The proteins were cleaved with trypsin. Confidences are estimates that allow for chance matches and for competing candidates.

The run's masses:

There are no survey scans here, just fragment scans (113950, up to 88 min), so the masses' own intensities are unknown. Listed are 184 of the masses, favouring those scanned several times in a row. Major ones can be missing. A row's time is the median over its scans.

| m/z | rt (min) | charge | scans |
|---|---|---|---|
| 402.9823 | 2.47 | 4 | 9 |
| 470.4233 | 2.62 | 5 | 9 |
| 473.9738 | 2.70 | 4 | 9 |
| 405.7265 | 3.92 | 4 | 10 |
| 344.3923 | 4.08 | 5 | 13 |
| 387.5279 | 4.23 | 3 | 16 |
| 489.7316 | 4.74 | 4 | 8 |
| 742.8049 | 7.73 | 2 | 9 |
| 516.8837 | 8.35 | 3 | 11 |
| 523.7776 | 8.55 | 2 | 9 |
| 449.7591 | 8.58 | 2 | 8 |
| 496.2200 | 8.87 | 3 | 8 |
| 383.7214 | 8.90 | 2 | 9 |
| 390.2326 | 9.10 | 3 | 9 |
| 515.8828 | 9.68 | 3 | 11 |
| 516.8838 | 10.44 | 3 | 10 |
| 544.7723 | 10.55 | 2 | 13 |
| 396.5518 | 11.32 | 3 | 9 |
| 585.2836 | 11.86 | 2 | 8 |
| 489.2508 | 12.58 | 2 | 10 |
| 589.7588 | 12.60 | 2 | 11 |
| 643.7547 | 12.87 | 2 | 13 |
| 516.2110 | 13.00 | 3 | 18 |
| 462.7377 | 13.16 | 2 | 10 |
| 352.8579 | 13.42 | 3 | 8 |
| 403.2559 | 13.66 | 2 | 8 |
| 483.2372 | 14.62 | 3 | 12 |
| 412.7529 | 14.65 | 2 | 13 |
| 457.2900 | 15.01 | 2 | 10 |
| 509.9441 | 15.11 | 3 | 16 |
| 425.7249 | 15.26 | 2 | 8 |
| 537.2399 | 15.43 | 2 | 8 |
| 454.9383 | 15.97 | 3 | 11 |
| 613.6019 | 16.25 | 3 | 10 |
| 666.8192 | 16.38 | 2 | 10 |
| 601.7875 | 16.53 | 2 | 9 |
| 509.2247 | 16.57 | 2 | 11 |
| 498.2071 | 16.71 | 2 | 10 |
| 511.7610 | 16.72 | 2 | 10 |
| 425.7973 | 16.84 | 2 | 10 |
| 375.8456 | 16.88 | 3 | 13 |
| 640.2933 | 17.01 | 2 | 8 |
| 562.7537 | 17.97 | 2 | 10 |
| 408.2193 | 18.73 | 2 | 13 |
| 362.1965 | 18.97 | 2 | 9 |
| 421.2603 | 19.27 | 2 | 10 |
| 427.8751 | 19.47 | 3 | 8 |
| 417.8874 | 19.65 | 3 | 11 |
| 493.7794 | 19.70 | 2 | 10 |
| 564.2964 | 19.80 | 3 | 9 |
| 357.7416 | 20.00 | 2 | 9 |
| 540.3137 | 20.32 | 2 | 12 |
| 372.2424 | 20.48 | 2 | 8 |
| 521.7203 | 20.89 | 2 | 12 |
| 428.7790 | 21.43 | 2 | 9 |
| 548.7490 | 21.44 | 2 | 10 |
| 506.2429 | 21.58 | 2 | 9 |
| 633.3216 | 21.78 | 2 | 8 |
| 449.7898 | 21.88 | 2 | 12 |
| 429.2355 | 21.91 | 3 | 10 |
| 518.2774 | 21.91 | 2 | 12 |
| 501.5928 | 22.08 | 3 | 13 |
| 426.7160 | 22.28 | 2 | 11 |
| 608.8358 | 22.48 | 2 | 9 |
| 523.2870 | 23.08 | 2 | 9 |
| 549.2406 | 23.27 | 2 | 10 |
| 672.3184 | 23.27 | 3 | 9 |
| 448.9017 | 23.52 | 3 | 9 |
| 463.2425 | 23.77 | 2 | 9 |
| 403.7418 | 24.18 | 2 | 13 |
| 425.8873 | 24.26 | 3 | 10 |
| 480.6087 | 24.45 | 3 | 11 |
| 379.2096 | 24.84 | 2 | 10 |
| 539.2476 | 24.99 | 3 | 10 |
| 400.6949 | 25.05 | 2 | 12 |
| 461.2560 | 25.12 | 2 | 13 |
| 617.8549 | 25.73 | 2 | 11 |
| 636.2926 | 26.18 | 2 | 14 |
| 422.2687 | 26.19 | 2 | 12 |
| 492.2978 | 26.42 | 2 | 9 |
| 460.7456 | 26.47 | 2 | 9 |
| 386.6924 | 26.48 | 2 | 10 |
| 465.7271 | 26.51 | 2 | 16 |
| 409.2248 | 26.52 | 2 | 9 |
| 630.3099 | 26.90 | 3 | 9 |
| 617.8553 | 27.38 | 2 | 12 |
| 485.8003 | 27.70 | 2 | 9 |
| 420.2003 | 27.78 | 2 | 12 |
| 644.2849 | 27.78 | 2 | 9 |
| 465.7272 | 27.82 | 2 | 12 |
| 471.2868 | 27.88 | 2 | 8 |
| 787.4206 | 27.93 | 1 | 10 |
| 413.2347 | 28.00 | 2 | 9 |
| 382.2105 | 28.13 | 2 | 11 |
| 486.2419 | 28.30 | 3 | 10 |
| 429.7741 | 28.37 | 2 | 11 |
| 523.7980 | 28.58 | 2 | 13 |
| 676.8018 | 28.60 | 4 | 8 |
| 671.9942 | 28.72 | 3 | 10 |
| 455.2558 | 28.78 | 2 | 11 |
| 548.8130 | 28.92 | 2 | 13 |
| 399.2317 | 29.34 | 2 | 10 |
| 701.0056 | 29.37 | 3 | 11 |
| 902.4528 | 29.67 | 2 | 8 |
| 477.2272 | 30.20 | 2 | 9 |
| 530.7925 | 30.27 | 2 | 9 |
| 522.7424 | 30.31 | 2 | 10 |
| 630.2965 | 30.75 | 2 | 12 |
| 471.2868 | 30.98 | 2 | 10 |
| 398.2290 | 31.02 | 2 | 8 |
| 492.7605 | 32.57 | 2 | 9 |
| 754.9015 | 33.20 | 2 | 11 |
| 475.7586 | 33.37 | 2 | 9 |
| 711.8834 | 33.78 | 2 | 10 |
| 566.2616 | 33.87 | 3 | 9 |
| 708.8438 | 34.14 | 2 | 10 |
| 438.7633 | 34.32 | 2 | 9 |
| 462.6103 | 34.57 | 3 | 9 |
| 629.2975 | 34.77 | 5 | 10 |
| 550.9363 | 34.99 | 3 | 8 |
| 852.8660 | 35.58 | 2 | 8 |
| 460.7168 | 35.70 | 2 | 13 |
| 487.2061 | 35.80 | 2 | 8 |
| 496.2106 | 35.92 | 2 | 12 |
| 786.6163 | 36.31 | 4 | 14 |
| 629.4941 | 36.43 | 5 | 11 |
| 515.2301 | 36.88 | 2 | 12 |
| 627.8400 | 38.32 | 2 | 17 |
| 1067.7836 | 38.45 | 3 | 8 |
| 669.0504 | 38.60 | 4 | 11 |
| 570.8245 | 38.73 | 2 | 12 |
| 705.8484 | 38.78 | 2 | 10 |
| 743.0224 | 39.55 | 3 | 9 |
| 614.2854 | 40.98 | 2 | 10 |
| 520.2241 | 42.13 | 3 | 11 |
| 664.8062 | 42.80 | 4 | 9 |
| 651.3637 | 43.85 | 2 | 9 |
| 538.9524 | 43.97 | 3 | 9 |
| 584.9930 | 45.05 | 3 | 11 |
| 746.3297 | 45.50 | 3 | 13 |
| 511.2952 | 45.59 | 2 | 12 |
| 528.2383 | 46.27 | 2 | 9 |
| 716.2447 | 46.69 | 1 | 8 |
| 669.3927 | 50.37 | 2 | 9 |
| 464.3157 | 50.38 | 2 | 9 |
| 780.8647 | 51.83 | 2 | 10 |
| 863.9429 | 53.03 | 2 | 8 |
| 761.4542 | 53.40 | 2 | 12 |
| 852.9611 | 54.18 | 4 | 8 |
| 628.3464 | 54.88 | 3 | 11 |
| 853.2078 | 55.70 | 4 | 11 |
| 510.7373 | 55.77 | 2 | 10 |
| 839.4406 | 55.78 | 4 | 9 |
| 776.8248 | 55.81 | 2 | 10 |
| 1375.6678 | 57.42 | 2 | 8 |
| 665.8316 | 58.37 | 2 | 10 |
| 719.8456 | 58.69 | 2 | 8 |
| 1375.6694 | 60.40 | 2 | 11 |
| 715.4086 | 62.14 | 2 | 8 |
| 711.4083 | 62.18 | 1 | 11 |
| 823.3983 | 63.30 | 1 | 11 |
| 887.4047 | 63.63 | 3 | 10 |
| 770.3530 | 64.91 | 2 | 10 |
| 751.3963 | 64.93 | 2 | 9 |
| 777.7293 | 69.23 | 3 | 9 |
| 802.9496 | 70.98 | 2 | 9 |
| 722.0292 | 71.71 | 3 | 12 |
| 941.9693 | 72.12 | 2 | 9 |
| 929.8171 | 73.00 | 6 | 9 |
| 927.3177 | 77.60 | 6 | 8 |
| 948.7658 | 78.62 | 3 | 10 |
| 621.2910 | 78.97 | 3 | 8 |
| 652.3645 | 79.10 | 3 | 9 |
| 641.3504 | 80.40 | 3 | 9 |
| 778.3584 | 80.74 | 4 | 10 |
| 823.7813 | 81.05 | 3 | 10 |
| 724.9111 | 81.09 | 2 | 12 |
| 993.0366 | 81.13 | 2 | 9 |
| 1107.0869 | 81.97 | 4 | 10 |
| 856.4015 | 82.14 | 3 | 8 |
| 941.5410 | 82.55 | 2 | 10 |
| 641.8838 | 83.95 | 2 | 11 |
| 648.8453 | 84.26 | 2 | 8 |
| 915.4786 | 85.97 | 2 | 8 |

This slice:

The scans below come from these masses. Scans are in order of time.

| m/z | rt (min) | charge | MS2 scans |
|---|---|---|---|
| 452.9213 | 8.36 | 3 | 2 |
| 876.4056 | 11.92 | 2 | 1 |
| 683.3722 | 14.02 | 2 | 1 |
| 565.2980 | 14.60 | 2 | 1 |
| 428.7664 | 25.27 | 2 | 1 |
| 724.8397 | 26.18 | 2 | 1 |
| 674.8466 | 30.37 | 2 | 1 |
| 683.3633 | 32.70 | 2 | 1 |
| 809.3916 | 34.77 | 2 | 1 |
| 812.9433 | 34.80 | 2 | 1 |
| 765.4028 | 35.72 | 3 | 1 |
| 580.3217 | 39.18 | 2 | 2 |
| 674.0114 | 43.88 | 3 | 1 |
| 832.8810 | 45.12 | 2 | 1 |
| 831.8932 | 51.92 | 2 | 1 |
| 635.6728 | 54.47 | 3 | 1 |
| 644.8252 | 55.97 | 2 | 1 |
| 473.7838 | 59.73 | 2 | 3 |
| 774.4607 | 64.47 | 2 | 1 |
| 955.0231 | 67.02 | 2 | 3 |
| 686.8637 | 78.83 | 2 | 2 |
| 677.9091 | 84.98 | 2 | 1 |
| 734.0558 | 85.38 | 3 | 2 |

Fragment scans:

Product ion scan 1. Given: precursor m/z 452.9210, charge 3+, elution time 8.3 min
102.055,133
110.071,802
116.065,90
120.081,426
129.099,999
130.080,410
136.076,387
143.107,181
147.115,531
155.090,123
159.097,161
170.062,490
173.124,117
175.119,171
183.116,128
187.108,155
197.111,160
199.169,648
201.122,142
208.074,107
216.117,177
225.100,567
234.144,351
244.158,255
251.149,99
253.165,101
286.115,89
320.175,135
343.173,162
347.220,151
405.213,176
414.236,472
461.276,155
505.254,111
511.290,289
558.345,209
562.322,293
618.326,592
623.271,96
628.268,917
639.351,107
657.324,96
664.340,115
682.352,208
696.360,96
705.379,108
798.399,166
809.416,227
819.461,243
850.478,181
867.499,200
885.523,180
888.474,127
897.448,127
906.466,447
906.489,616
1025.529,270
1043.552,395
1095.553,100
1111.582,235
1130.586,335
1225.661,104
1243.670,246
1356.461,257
Putative IDs:
1. LISHSGSLTNLSK | very strong, 99%
Interpreted peaks: 110.071 is Imm-H, 147.115 is y1, 234.144 is y2, 461.276 is y4, 562.322 is y5, 664.340 is b7-H2O, 682.352 is b7, 819.461 is y8, 888.474 is y9-H2O, 906.489 is y9, 1025.529 is y10-H2O, 1043.552 is y10, 1130.586 is y11, 1225.661 is y12-H2O, 1243.670 is y12

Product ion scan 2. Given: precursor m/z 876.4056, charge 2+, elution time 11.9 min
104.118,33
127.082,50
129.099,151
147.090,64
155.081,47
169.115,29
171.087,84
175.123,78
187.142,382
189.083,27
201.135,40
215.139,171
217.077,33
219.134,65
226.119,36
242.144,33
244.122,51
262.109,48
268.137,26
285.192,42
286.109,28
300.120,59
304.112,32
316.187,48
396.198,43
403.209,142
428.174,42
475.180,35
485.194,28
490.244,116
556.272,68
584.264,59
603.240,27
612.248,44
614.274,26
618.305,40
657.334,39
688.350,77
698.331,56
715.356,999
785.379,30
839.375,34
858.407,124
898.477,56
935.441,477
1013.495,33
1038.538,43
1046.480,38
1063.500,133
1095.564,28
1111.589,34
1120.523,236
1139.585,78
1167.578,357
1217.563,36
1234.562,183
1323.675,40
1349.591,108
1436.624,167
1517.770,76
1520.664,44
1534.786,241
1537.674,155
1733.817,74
Putative IDs:
1. TITSDNGQGYPQSPMR | very strong, 99%
Interpreted peaks: 187.142 is a2, 215.139 is b2, 226.119 is int. PQ, 304.112 is int. TSD, 316.187 is b3, 403.209 is y3, 490.244 is y4, 614.274 is b6-H2O, 618.305 is y5, 698.331 is y6-NH3, 715.356 is y6, 935.441 is y8, 1046.480 is y9-NH3, 1063.500 is y9, 1120.523 is y10, 1234.562 is y11, 1349.591 is b13, 1436.624 is y13, 1537.674 is y14

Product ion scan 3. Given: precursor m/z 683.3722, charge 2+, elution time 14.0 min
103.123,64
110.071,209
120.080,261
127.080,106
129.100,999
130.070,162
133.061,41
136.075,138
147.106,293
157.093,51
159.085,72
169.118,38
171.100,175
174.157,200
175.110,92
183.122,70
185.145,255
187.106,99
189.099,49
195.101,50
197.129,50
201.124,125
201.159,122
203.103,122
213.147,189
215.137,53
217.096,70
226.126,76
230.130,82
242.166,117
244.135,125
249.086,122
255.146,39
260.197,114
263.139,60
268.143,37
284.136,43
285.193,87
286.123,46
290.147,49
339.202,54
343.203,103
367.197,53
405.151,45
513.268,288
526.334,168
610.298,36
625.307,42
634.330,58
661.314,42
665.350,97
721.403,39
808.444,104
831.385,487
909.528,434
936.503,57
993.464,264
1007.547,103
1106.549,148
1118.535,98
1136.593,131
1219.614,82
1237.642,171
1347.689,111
Putative IDs:
1. KTEAQSYANILK | very strong, 99%
Interpreted peaks: 136.075 is Imm-Y, 260.197 is y2, 808.444 is y7, 936.503 is y8, 993.464 is b9, 1007.547 is y9, 1106.549 is b10, 1136.593 is y10, 1219.614 is b11, 1237.642 is y11

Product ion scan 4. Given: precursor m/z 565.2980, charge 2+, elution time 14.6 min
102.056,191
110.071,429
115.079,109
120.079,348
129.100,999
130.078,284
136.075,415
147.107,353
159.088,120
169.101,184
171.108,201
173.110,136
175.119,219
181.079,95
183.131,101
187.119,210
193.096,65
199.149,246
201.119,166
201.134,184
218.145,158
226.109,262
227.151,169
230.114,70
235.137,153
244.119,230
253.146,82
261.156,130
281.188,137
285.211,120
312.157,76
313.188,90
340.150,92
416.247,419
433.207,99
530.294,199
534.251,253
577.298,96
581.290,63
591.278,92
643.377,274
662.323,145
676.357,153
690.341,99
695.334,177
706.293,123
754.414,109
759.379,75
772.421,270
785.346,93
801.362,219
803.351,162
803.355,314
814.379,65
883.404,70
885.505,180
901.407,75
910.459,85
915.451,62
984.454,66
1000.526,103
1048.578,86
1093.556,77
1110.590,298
Putative IDs:
1. QDLELNPTAK isolated at M+1 | very strong, 99%
Interpreted peaks: 102.056 is Imm-E, 313.188 is y6-H2O(2+), 340.150 is b3-NH3, 416.247 is y4, 530.294 is y5, 581.290 is b5-H2O, 643.377 is y6, 695.334 is b6-H2O, 754.414 is y7-H2O, 772.421 is y7, 885.505 is y8, 1000.526 is y9

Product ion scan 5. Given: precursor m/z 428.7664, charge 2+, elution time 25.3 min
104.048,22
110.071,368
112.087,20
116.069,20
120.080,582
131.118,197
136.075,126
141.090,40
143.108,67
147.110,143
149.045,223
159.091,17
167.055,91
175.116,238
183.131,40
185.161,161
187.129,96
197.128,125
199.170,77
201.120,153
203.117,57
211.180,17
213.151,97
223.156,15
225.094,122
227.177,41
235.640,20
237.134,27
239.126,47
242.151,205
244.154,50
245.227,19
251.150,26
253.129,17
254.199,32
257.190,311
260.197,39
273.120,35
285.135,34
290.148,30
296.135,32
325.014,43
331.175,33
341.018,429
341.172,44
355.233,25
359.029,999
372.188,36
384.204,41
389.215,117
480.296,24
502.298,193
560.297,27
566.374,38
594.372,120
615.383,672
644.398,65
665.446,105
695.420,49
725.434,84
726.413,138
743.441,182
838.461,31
Putative IDs:
1. LQLIVDR | very weak, 35%
2. LQLLVDR | very weak, 30%
3. LQILVDR | very weak, 30%
Mass alone cannot separate the I and L versions.
Interpreted peaks for the leading candidate: 112.087 is Imm-R-NH3, 175.116 is y1, 242.151 is b2, 273.120 is y2-NH3, 290.148 is y2, 355.233 is b3, 372.188 is y3-NH3, 389.215 is y3, 502.298 is y4, 615.383 is y5, 725.434 is y6-H2O, 726.413 is y6-NH3, 743.441 is y6

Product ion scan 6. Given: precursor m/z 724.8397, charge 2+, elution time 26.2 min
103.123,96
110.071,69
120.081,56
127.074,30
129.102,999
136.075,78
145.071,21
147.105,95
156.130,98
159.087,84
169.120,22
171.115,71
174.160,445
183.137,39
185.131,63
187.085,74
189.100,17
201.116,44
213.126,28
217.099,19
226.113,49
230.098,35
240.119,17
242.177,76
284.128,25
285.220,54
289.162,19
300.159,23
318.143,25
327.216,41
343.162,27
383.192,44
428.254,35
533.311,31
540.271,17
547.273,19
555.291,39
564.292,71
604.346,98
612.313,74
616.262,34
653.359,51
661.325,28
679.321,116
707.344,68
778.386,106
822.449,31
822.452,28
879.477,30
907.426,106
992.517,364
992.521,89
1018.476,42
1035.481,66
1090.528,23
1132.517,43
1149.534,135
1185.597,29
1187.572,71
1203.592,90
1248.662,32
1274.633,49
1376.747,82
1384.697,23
Putative IDs:
1. DAINQEVDQFNR | very strong, 99%
Interpreted peaks: 120.081 is Imm-F, 289.162 is y2, 300.159 is b3, 547.273 is y4-NH3, 564.292 is y4, 679.321 is y5, 778.386 is y6, 907.426 is y7, 1018.476 is y8-NH3, 1035.481 is y8, 1132.517 is y9-NH3, 1149.534 is y9

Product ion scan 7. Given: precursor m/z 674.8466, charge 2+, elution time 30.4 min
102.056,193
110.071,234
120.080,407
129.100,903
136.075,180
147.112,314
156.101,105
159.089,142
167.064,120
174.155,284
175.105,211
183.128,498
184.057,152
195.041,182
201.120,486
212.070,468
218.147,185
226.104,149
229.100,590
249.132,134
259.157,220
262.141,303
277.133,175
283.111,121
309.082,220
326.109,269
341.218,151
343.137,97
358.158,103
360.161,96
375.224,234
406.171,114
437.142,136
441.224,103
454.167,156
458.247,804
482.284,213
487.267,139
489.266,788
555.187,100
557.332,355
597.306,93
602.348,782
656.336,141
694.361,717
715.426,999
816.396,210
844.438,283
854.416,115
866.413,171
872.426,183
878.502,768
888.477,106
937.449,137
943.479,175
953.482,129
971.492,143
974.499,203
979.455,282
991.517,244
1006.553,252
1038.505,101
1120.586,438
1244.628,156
Putative IDs:
1. NNNQYLINLDK | very strong, 99%
Interpreted peaks: 136.075 is Imm-Y, 147.112 is y1, 212.070 is b2-NH3, 262.141 is y2, 326.109 is b3-NH3, 341.218 is int. LIN, 343.137 is b3, 375.224 is y3, 406.171 is int. NQY, 454.167 is b4-NH3, 489.266 is y4, 602.348 is y5, 715.426 is y6, 878.502 is y7, 1006.553 is y8, 1120.586 is y9

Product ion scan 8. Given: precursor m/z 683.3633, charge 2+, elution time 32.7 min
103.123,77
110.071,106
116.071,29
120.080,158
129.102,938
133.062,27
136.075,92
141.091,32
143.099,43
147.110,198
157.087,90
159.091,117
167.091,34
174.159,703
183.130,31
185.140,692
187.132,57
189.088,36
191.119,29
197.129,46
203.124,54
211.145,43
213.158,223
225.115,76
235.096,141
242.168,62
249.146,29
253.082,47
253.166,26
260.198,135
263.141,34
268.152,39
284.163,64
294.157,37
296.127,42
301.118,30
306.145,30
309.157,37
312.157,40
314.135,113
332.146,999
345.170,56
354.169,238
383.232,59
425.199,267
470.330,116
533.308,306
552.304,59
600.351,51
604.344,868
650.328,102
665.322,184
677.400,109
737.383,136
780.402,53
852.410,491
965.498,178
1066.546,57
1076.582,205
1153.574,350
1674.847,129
Putative IDs:
1. LVSTIN[+0.9840]ANYLEK | very strong, 99%
Interpreted peaks: 129.102 is y1-H2O, 136.075 is Imm-Y, 147.110 is y1, 213.158 is b2, 383.232 is b4-H2O, 552.304 is y4, 737.383 is y6, 852.410 is y7, 965.498 is y8, 1066.546 is y9, 1153.574 is y10

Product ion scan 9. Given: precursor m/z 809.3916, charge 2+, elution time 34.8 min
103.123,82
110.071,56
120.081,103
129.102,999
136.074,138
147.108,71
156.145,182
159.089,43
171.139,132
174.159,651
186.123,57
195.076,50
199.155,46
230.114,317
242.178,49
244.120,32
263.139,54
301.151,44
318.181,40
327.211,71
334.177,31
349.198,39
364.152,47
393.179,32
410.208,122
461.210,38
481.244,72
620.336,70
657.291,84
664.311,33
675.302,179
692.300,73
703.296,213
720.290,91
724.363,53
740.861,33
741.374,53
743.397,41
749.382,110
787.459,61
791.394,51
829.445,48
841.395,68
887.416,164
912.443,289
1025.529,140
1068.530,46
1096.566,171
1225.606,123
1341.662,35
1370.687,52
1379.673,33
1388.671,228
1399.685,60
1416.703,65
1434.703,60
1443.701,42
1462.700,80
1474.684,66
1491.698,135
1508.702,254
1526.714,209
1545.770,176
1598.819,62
Putative IDs:
1. TQYEAIYESAISSR | very strong, 99%
Interpreted peaks: 136.074 is Imm-Y, 230.114 is b2, 364.152 is int. YEA, 393.179 is b3, 620.336 is y6, 749.382 is y7, 912.443 is y8, 1025.529 is y9, 1096.566 is y10, 1225.606 is y11, 1388.671 is y12

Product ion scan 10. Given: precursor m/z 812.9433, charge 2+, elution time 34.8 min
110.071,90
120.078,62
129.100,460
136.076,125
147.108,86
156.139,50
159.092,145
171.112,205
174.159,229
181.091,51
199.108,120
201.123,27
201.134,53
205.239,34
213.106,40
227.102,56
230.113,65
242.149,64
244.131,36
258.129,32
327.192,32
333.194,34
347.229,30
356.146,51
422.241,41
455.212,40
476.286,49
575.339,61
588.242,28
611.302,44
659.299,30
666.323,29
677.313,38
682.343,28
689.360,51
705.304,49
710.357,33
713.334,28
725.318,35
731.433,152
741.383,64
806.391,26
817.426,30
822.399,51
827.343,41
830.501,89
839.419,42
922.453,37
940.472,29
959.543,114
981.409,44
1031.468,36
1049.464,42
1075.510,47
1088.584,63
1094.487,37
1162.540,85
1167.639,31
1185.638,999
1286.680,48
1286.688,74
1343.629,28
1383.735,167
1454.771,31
Putative IDs:
1. LGAPTPEEVGVVETVK | very strong, 99%
Interpreted peaks: 171.112 is b2, 199.108 is int. PT, 201.123 is int. TV, 227.102 is int. PE, 242.149 is b3, 347.229 is y3, 356.146 is int. PEE, 422.241 is b5-H2O, 455.212 is int. PEEV, 575.339 is y5, 611.302 is int. PEEVGV, 731.433 is y7, 830.501 is y8, 959.543 is y9, 1088.584 is y10, 1167.639 is y11-H2O, 1185.638 is y11, 1286.680 is y12, 1383.735 is y13, 1454.771 is y14

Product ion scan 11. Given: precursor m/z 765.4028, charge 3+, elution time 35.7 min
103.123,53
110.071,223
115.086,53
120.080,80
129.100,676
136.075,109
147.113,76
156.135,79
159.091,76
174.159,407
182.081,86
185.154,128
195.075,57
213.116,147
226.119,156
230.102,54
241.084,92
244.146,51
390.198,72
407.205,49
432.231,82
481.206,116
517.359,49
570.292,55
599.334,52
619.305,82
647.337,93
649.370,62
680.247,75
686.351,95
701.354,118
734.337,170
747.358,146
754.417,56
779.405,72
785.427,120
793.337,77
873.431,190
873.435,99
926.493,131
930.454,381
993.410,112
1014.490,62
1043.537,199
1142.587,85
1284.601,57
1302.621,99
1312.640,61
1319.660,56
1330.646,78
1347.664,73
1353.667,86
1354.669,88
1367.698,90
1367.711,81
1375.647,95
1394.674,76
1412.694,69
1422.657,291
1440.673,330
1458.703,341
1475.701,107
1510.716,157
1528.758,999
Putative IDs:
1. LVSDLAAQQPQVLGPEGTVNEK isolated at M+1 | strong, 85%
Interpreted peaks: 147.113 is y1, 390.198 is y3, 599.334 is b6, 647.337 is y6, 873.431 is y8, 926.493 is b9, 930.454 is y9, 1043.537 is y10, 1142.587 is y11, 1367.711 is y13

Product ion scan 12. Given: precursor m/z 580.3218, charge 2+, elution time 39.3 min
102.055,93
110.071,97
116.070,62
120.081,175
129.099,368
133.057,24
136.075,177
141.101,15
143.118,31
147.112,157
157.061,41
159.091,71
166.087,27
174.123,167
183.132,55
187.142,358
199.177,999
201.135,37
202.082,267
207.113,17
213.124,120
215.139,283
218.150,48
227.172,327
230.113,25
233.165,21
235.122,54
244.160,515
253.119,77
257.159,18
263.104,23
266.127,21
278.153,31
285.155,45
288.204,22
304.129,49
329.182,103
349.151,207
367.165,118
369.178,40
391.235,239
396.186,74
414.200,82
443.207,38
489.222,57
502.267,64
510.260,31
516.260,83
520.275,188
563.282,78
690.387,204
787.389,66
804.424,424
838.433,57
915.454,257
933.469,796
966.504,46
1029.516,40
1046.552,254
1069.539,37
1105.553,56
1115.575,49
Putative IDs:
1. LLENGIEFPK | very strong, 99%
Interpreted peaks: 102.055 is Imm-E, 120.081 is Imm-F, 147.112 is y1, 199.177 is a2, 227.172 is b2, 285.155 is int. NGI, 391.235 is y3, 414.200 is int. LENG, 502.267 is y4-H2O, 510.260 is b5-NH3, 520.275 is y4, 690.387 is y6, 787.389 is y7-NH3, 804.424 is y7, 915.454 is y8-H2O, 933.469 is y8, 1029.516 is y9-NH3, 1046.552 is y9

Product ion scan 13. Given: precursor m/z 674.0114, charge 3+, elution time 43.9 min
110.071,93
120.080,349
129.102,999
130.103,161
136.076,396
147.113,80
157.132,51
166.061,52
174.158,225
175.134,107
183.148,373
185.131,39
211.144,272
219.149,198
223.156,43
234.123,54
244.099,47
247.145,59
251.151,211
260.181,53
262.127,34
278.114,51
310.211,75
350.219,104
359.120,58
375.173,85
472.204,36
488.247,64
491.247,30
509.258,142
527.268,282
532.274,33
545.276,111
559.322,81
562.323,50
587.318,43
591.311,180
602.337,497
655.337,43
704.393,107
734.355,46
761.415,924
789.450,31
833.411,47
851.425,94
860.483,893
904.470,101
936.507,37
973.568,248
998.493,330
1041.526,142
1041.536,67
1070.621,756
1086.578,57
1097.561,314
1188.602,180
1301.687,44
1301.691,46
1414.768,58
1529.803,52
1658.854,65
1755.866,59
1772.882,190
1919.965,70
Putative IDs:
1. VFNEDLLFHDQVSSQLK isolated at M+1 | very strong, 99%
Interpreted peaks: 110.071 is Imm-H, 120.080 is Imm-F, 129.102 is y1-H2O, 147.113 is y1, 219.149 is a2, 247.145 is b2, 562.323 is y5, 789.450 is y7, 904.470 is y8, 1041.536 is y9, 1097.561 is b9-H2O, 1188.602 is y10, 1301.687 is y11, 1414.768 is y12, 1529.803 is y13, 1658.854 is y14, 1755.866 is y15-NH3, 1772.882 is y15, 1919.965 is y16

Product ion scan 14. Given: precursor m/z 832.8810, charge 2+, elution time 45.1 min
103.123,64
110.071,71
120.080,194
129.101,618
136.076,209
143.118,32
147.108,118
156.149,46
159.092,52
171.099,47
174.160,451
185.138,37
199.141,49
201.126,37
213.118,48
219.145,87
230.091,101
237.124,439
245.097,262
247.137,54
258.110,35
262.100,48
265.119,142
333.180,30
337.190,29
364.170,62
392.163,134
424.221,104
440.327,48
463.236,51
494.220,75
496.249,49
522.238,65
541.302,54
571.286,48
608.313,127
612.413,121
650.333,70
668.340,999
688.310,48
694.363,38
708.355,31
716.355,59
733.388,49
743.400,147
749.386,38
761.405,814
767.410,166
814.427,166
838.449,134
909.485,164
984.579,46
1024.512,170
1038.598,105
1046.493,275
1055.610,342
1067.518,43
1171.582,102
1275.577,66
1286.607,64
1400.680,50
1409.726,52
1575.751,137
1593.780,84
Putative IDs:
1. TYNDFDAAVPFGGYK | very strong, 99%
Interpreted peaks: 120.080 is Imm-F, 129.101 is y1-H2O, 136.076 is Imm-Y, 237.124 is a2, 258.110 is int. DAA, 265.119 is b2, 424.221 is y4, 522.238 is int. PFGGY, 571.286 is y5, 668.340 is y6, 767.410 is y7, 838.449 is y8, 909.485 is y9, 1024.512 is y10, 1171.582 is y11, 1286.607 is y12

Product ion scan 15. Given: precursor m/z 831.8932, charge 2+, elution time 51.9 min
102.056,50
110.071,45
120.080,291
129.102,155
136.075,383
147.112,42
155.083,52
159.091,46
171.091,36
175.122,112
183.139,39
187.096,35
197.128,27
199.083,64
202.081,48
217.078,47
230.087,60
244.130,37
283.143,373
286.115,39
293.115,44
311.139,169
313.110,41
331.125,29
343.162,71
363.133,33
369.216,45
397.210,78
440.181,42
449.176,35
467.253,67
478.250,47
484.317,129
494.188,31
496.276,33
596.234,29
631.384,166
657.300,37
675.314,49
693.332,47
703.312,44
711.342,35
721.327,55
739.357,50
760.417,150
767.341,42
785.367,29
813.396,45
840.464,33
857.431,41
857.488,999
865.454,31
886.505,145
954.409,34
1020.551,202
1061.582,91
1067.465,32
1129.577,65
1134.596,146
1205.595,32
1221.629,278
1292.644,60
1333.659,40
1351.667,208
Putative IDs:
1. YYDSNYPEFPVLR | very strong, 99%
Interpreted peaks: 102.056 is Imm-E, 120.080 is Imm-F, 136.075 is Imm-Y, 175.122 is y1, 197.128 is int. PV, 202.081 is int. SN, 840.464 is y7-NH3, 857.488 is y7, 1020.551 is y8, 1134.596 is y9, 1221.629 is y10

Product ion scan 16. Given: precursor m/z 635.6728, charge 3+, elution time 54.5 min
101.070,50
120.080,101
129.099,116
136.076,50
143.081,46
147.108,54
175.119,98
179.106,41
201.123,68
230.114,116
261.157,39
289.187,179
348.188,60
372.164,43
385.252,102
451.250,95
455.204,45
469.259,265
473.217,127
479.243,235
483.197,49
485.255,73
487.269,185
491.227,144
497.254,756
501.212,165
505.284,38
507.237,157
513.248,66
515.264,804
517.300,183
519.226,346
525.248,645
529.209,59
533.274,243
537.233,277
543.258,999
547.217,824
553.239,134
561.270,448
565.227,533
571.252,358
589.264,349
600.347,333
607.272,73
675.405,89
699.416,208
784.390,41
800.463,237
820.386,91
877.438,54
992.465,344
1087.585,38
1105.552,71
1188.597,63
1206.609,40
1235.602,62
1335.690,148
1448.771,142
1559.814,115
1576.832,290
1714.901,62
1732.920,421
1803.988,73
Putative IDs:
1. TAGVQIVADDLTVTNPLR + a sodium ion in place of a proton (+21.982 Da) (site open) | strong, 90%
Interpreted peaks: 101.070 is Imm-Q, 175.119 is y1, 230.114 is b3, 385.252 is y3, 600.347 is y5, 699.416 is y6, 800.463 is y7, 877.438 is b9, 992.465 is b10, 1105.552 is b11, 1188.597 is b12-H2O, 1206.609 is b12, 1335.690 is y12, 1448.771 is y13, 1559.814 is y14-NH3, 1576.832 is y14, 1714.901 is y16-H2O, 1732.920 is y16

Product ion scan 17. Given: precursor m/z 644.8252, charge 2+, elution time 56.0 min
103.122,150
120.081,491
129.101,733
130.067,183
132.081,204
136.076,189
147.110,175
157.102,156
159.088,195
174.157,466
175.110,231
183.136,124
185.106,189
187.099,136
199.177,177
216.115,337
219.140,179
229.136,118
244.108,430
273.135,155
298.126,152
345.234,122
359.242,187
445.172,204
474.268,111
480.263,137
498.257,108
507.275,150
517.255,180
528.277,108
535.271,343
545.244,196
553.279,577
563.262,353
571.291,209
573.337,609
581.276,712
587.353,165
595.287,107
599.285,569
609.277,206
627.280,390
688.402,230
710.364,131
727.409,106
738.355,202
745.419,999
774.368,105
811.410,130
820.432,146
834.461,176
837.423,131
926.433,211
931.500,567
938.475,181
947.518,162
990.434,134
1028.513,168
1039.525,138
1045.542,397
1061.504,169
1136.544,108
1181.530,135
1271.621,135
Putative IDs:
1. GWNWGTLDLAR | very strong, 99%
Interpreted peaks: 216.115 is a2, 244.108 is b2, 359.242 is y3, 474.268 is y4, 587.353 is y5, 688.402 is y6, 727.409 is y7-H2O, 745.419 is y7, 931.500 is y8, 1028.513 is y9-NH3, 1045.542 is y9

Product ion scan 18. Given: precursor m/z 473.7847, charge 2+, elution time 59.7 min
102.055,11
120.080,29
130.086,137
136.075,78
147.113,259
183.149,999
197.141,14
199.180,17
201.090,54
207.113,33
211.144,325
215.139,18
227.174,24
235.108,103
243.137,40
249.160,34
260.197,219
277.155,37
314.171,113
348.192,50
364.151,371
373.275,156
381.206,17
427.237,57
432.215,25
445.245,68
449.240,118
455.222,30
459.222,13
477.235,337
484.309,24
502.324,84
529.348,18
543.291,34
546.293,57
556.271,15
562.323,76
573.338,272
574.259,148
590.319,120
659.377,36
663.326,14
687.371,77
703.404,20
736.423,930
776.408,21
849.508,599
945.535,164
Putative IDs:
1. PLYAEILK | strong, 85%
2. PLYAELLK | very weak, 15%
Mass alone cannot separate the I and L versions.
Interpreted peaks for the leading candidate: 102.055 is Imm-E, 130.086 is y1-NH3, 136.075 is Imm-Y, 147.113 is y1, 183.149 is a2, 199.180 is int. IL-CO, 207.113 is int. YA-CO, 211.144 is b2, 227.174 is int. IL, 235.108 is int. YA, 249.160 is int. LY-CO, 260.197 is y2, 277.155 is int. LY, 314.171 is int. AEI, 348.192 is int. LYA, 364.151 is int. YAE, 427.237 is b4-H2O, 445.245 is b4, 477.235 is int. LYAE, 484.309 is y4-H2O, 502.324 is y4, 556.271 is b5-H2O, 659.377 is a6, 687.371 is b6, 736.423 is y6, 849.508 is y7

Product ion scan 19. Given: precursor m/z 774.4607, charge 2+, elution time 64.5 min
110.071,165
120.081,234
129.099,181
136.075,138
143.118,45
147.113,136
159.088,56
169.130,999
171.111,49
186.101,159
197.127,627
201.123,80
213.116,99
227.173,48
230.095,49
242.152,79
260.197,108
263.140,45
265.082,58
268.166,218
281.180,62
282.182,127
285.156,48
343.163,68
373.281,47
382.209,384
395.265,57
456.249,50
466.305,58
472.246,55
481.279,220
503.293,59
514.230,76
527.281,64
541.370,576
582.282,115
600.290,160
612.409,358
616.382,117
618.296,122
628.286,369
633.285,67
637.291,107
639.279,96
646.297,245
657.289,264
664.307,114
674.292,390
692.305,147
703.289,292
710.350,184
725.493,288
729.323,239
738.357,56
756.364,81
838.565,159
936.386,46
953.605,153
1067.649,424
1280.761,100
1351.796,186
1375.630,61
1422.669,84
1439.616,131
Putative IDs:
1. [+26.0157]-AVANVNDIIAPALIK | strong, 90%
Interpreted peaks: 147.113 is y1, 197.127 is b2, 260.197 is y2, 268.166 is b3, 282.182 is int. IAP, 285.156 is int. VAN, 343.163 is int. NDI, 373.281 is y3, 382.209 is b4, 395.265 is int. IIAP, 456.249 is int. NDII, 481.279 is b5, 541.370 is y5, 612.409 is y6, 710.350 is b7, 725.493 is y7, 953.605 is y9, 1067.649 is y10, 1280.761 is y12, 1351.796 is y13

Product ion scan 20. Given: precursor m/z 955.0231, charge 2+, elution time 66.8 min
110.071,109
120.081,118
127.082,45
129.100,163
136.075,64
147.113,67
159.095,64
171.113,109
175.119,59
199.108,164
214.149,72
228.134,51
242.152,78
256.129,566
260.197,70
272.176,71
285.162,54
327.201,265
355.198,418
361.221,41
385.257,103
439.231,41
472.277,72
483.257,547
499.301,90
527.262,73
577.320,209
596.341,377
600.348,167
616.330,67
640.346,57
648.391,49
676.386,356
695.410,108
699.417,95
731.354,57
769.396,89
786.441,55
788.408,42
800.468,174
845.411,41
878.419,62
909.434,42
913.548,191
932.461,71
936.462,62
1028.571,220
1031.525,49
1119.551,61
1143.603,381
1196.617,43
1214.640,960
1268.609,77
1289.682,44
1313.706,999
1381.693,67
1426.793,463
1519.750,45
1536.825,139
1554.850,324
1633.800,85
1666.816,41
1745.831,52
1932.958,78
Relative to scan 16, the neutral mass is about 4.04 Da heavier. The peaks in common include that scan's y1, y3, y5, y6 and y7.
Putative IDs:
1. [+26.0157]-TAGVQIVADDLTVTNPLR | strong, 90%
Interpreted peaks: 171.113 is a2, 175.119 is y1, 199.108 is b2, 228.134 is a3, 242.152 is int. QI, 256.129 is b3, 327.201 is a4, 355.198 is b4, 385.257 is y3, 483.257 is b5, 499.301 is y4, 596.341 is b6, 600.348 is y5, 695.410 is b7, 699.417 is y6, 800.468 is y7, 913.548 is y8, 1028.571 is y9, 1143.603 is y10, 1214.640 is y11, 1313.706 is y12, 1426.793 is y13, 1554.850 is y14

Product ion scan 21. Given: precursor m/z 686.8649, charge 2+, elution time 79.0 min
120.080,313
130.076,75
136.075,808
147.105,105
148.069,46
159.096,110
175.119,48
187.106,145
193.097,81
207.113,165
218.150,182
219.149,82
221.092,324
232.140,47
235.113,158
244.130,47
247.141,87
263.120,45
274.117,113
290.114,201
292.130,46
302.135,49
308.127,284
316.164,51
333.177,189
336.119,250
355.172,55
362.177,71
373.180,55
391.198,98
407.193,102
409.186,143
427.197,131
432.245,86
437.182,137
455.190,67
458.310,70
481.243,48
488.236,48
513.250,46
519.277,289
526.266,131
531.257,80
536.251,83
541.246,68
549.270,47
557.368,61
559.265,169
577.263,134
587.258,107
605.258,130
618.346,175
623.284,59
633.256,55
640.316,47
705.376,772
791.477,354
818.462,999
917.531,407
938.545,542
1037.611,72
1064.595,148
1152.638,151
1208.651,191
Putative IDs:
1. YGDVFSFVLLGR | very strong, 99%
Interpreted peaks: 120.080 is Imm-F, 136.075 is Imm-Y, 175.119 is y1, 193.097 is a2, 221.092 is b2, 232.140 is y2, 308.127 is a3, 336.119 is b3, 458.310 is y4, 481.243 is int. VFSF, 791.477 is y7, 938.545 is y8, 1037.611 is y9, 1152.638 is y10

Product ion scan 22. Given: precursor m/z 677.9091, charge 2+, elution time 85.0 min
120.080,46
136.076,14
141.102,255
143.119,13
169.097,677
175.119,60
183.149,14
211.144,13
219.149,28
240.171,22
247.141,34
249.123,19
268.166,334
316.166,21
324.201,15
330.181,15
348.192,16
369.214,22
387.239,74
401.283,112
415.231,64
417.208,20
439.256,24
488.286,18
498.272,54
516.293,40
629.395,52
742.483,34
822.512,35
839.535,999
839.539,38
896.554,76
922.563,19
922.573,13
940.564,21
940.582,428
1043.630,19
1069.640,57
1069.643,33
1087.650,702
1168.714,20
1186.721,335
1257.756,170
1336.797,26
Putative IDs:
1. PAVFTPILDLLR | very strong, 99%
Interpreted peaks: 120.080 is Imm-F, 141.102 is a2, 169.097 is b2, 175.119 is y1, 183.149 is int. PI-CO, 211.144 is int. PI, 240.171 is a3, 249.123 is int. FT, 268.166 is b3, 330.181 is int. VFT-H2O, 348.192 is int. VFT, 387.239 is a4, 401.283 is y3, 415.231 is b4, 439.256 is int. PILD, 498.272 is b5-H2O, 629.395 is y5, 742.483 is y6, 822.512 is y7-NH3, 839.535 is y7, 922.573 is y8-H2O, 940.582 is y8, 1069.640 is y9-H2O, 1087.650 is y9, 1168.714 is y10-H2O, 1186.721 is y10, 1257.756 is y11

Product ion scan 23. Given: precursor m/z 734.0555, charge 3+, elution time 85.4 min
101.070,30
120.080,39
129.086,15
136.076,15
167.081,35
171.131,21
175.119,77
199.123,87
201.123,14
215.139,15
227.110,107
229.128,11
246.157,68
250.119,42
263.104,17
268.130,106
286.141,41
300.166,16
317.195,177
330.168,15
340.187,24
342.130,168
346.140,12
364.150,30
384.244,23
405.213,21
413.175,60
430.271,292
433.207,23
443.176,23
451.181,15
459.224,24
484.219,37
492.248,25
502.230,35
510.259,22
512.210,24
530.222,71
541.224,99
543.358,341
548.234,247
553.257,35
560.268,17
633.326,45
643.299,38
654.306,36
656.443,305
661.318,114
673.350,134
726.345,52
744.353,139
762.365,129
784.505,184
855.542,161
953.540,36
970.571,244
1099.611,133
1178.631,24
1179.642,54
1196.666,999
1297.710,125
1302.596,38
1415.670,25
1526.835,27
Putative IDs:
1. [+42.0106]-SLPSTFDLTPEDAQLLLAAR | very strong, 99%
Interpreted peaks: 101.070 is Imm-Q, 120.080 is Imm-F, 175.119 is y1, 215.139 is a2, 229.128 is y2-NH3, 246.157 is y2, 263.104 is int. FD, 268.130 is int. PST-H2O, 286.141 is int. PST, 300.166 is y3-NH3, 317.195 is y3, 330.168 is int. DLT, 340.187 is b3, 342.130 is int. PED, 346.140 is int. TFD-H2O, 364.150 is int. TFD, 384.244 is y7-NH3(2+), 433.207 is int. PSTF, 443.176 is int. TPED, 451.181 is int. STFD, 510.259 is b5-H2O, 541.224 is int. PEDAQ, 543.358 is y5, 548.234 is int. PSTFD, 654.306 is int. PEDAQL, 656.443 is y6, 661.318 is int. PSTFDL, 784.505 is y7, 855.542 is y8, 953.540 is y9-NH3, 970.571 is y9, 1099.611 is y10, 1179.642 is y11-NH3, 1196.666 is y11, 1297.710 is y12

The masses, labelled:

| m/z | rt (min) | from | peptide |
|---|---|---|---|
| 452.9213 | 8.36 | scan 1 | LISHSGSLTNLSK |
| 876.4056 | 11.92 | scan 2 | TITSDNGQGYPQSPMR |
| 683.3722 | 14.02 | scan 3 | KTEAQSYANILK |
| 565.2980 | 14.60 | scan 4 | QDLELNPTAK isolated at M+1 |
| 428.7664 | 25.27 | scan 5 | LQLIVDR (I or L uncertain) |
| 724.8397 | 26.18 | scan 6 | DAINQEVDQFNR |
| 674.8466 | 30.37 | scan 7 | NNNQYLINLDK |
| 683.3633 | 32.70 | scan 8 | LVSTIN[+0.9840]ANYLEK |
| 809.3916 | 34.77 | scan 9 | TQYEAIYESAISSR |
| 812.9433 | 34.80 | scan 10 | LGAPTPEEVGVVETVK |
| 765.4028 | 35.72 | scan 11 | LVSDLAAQQPQVLGPEGTVNEK isolated at M+1 |
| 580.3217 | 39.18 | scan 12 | LLENGIEFPK |
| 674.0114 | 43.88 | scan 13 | VFNEDLLFHDQVSSQLK isolated at M+1 |
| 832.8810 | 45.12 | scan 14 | TYNDFDAAVPFGGYK |
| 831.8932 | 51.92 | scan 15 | YYDSNYPEFPVLR |
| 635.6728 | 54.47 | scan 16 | TAGVQIVADDLTVTNPLR with a sodium ion in place of a proton (+21.982 Da) (unlocalised) |
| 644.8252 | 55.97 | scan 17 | GWNWGTLDLAR |
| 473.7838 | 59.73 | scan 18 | PLYAEILK |
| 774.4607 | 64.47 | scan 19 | [+26.0157]-AVANVNDIIAPALIK |
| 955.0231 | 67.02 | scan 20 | [+26.0157]-TAGVQIVADDLTVTNPLR |
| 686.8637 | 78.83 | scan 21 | YGDVFSFVLLGR |
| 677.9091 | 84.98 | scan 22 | PAVFTPILDLLR |
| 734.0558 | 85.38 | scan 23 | [+42.0106]-SLPSTFDLTPEDAQLLLAAR |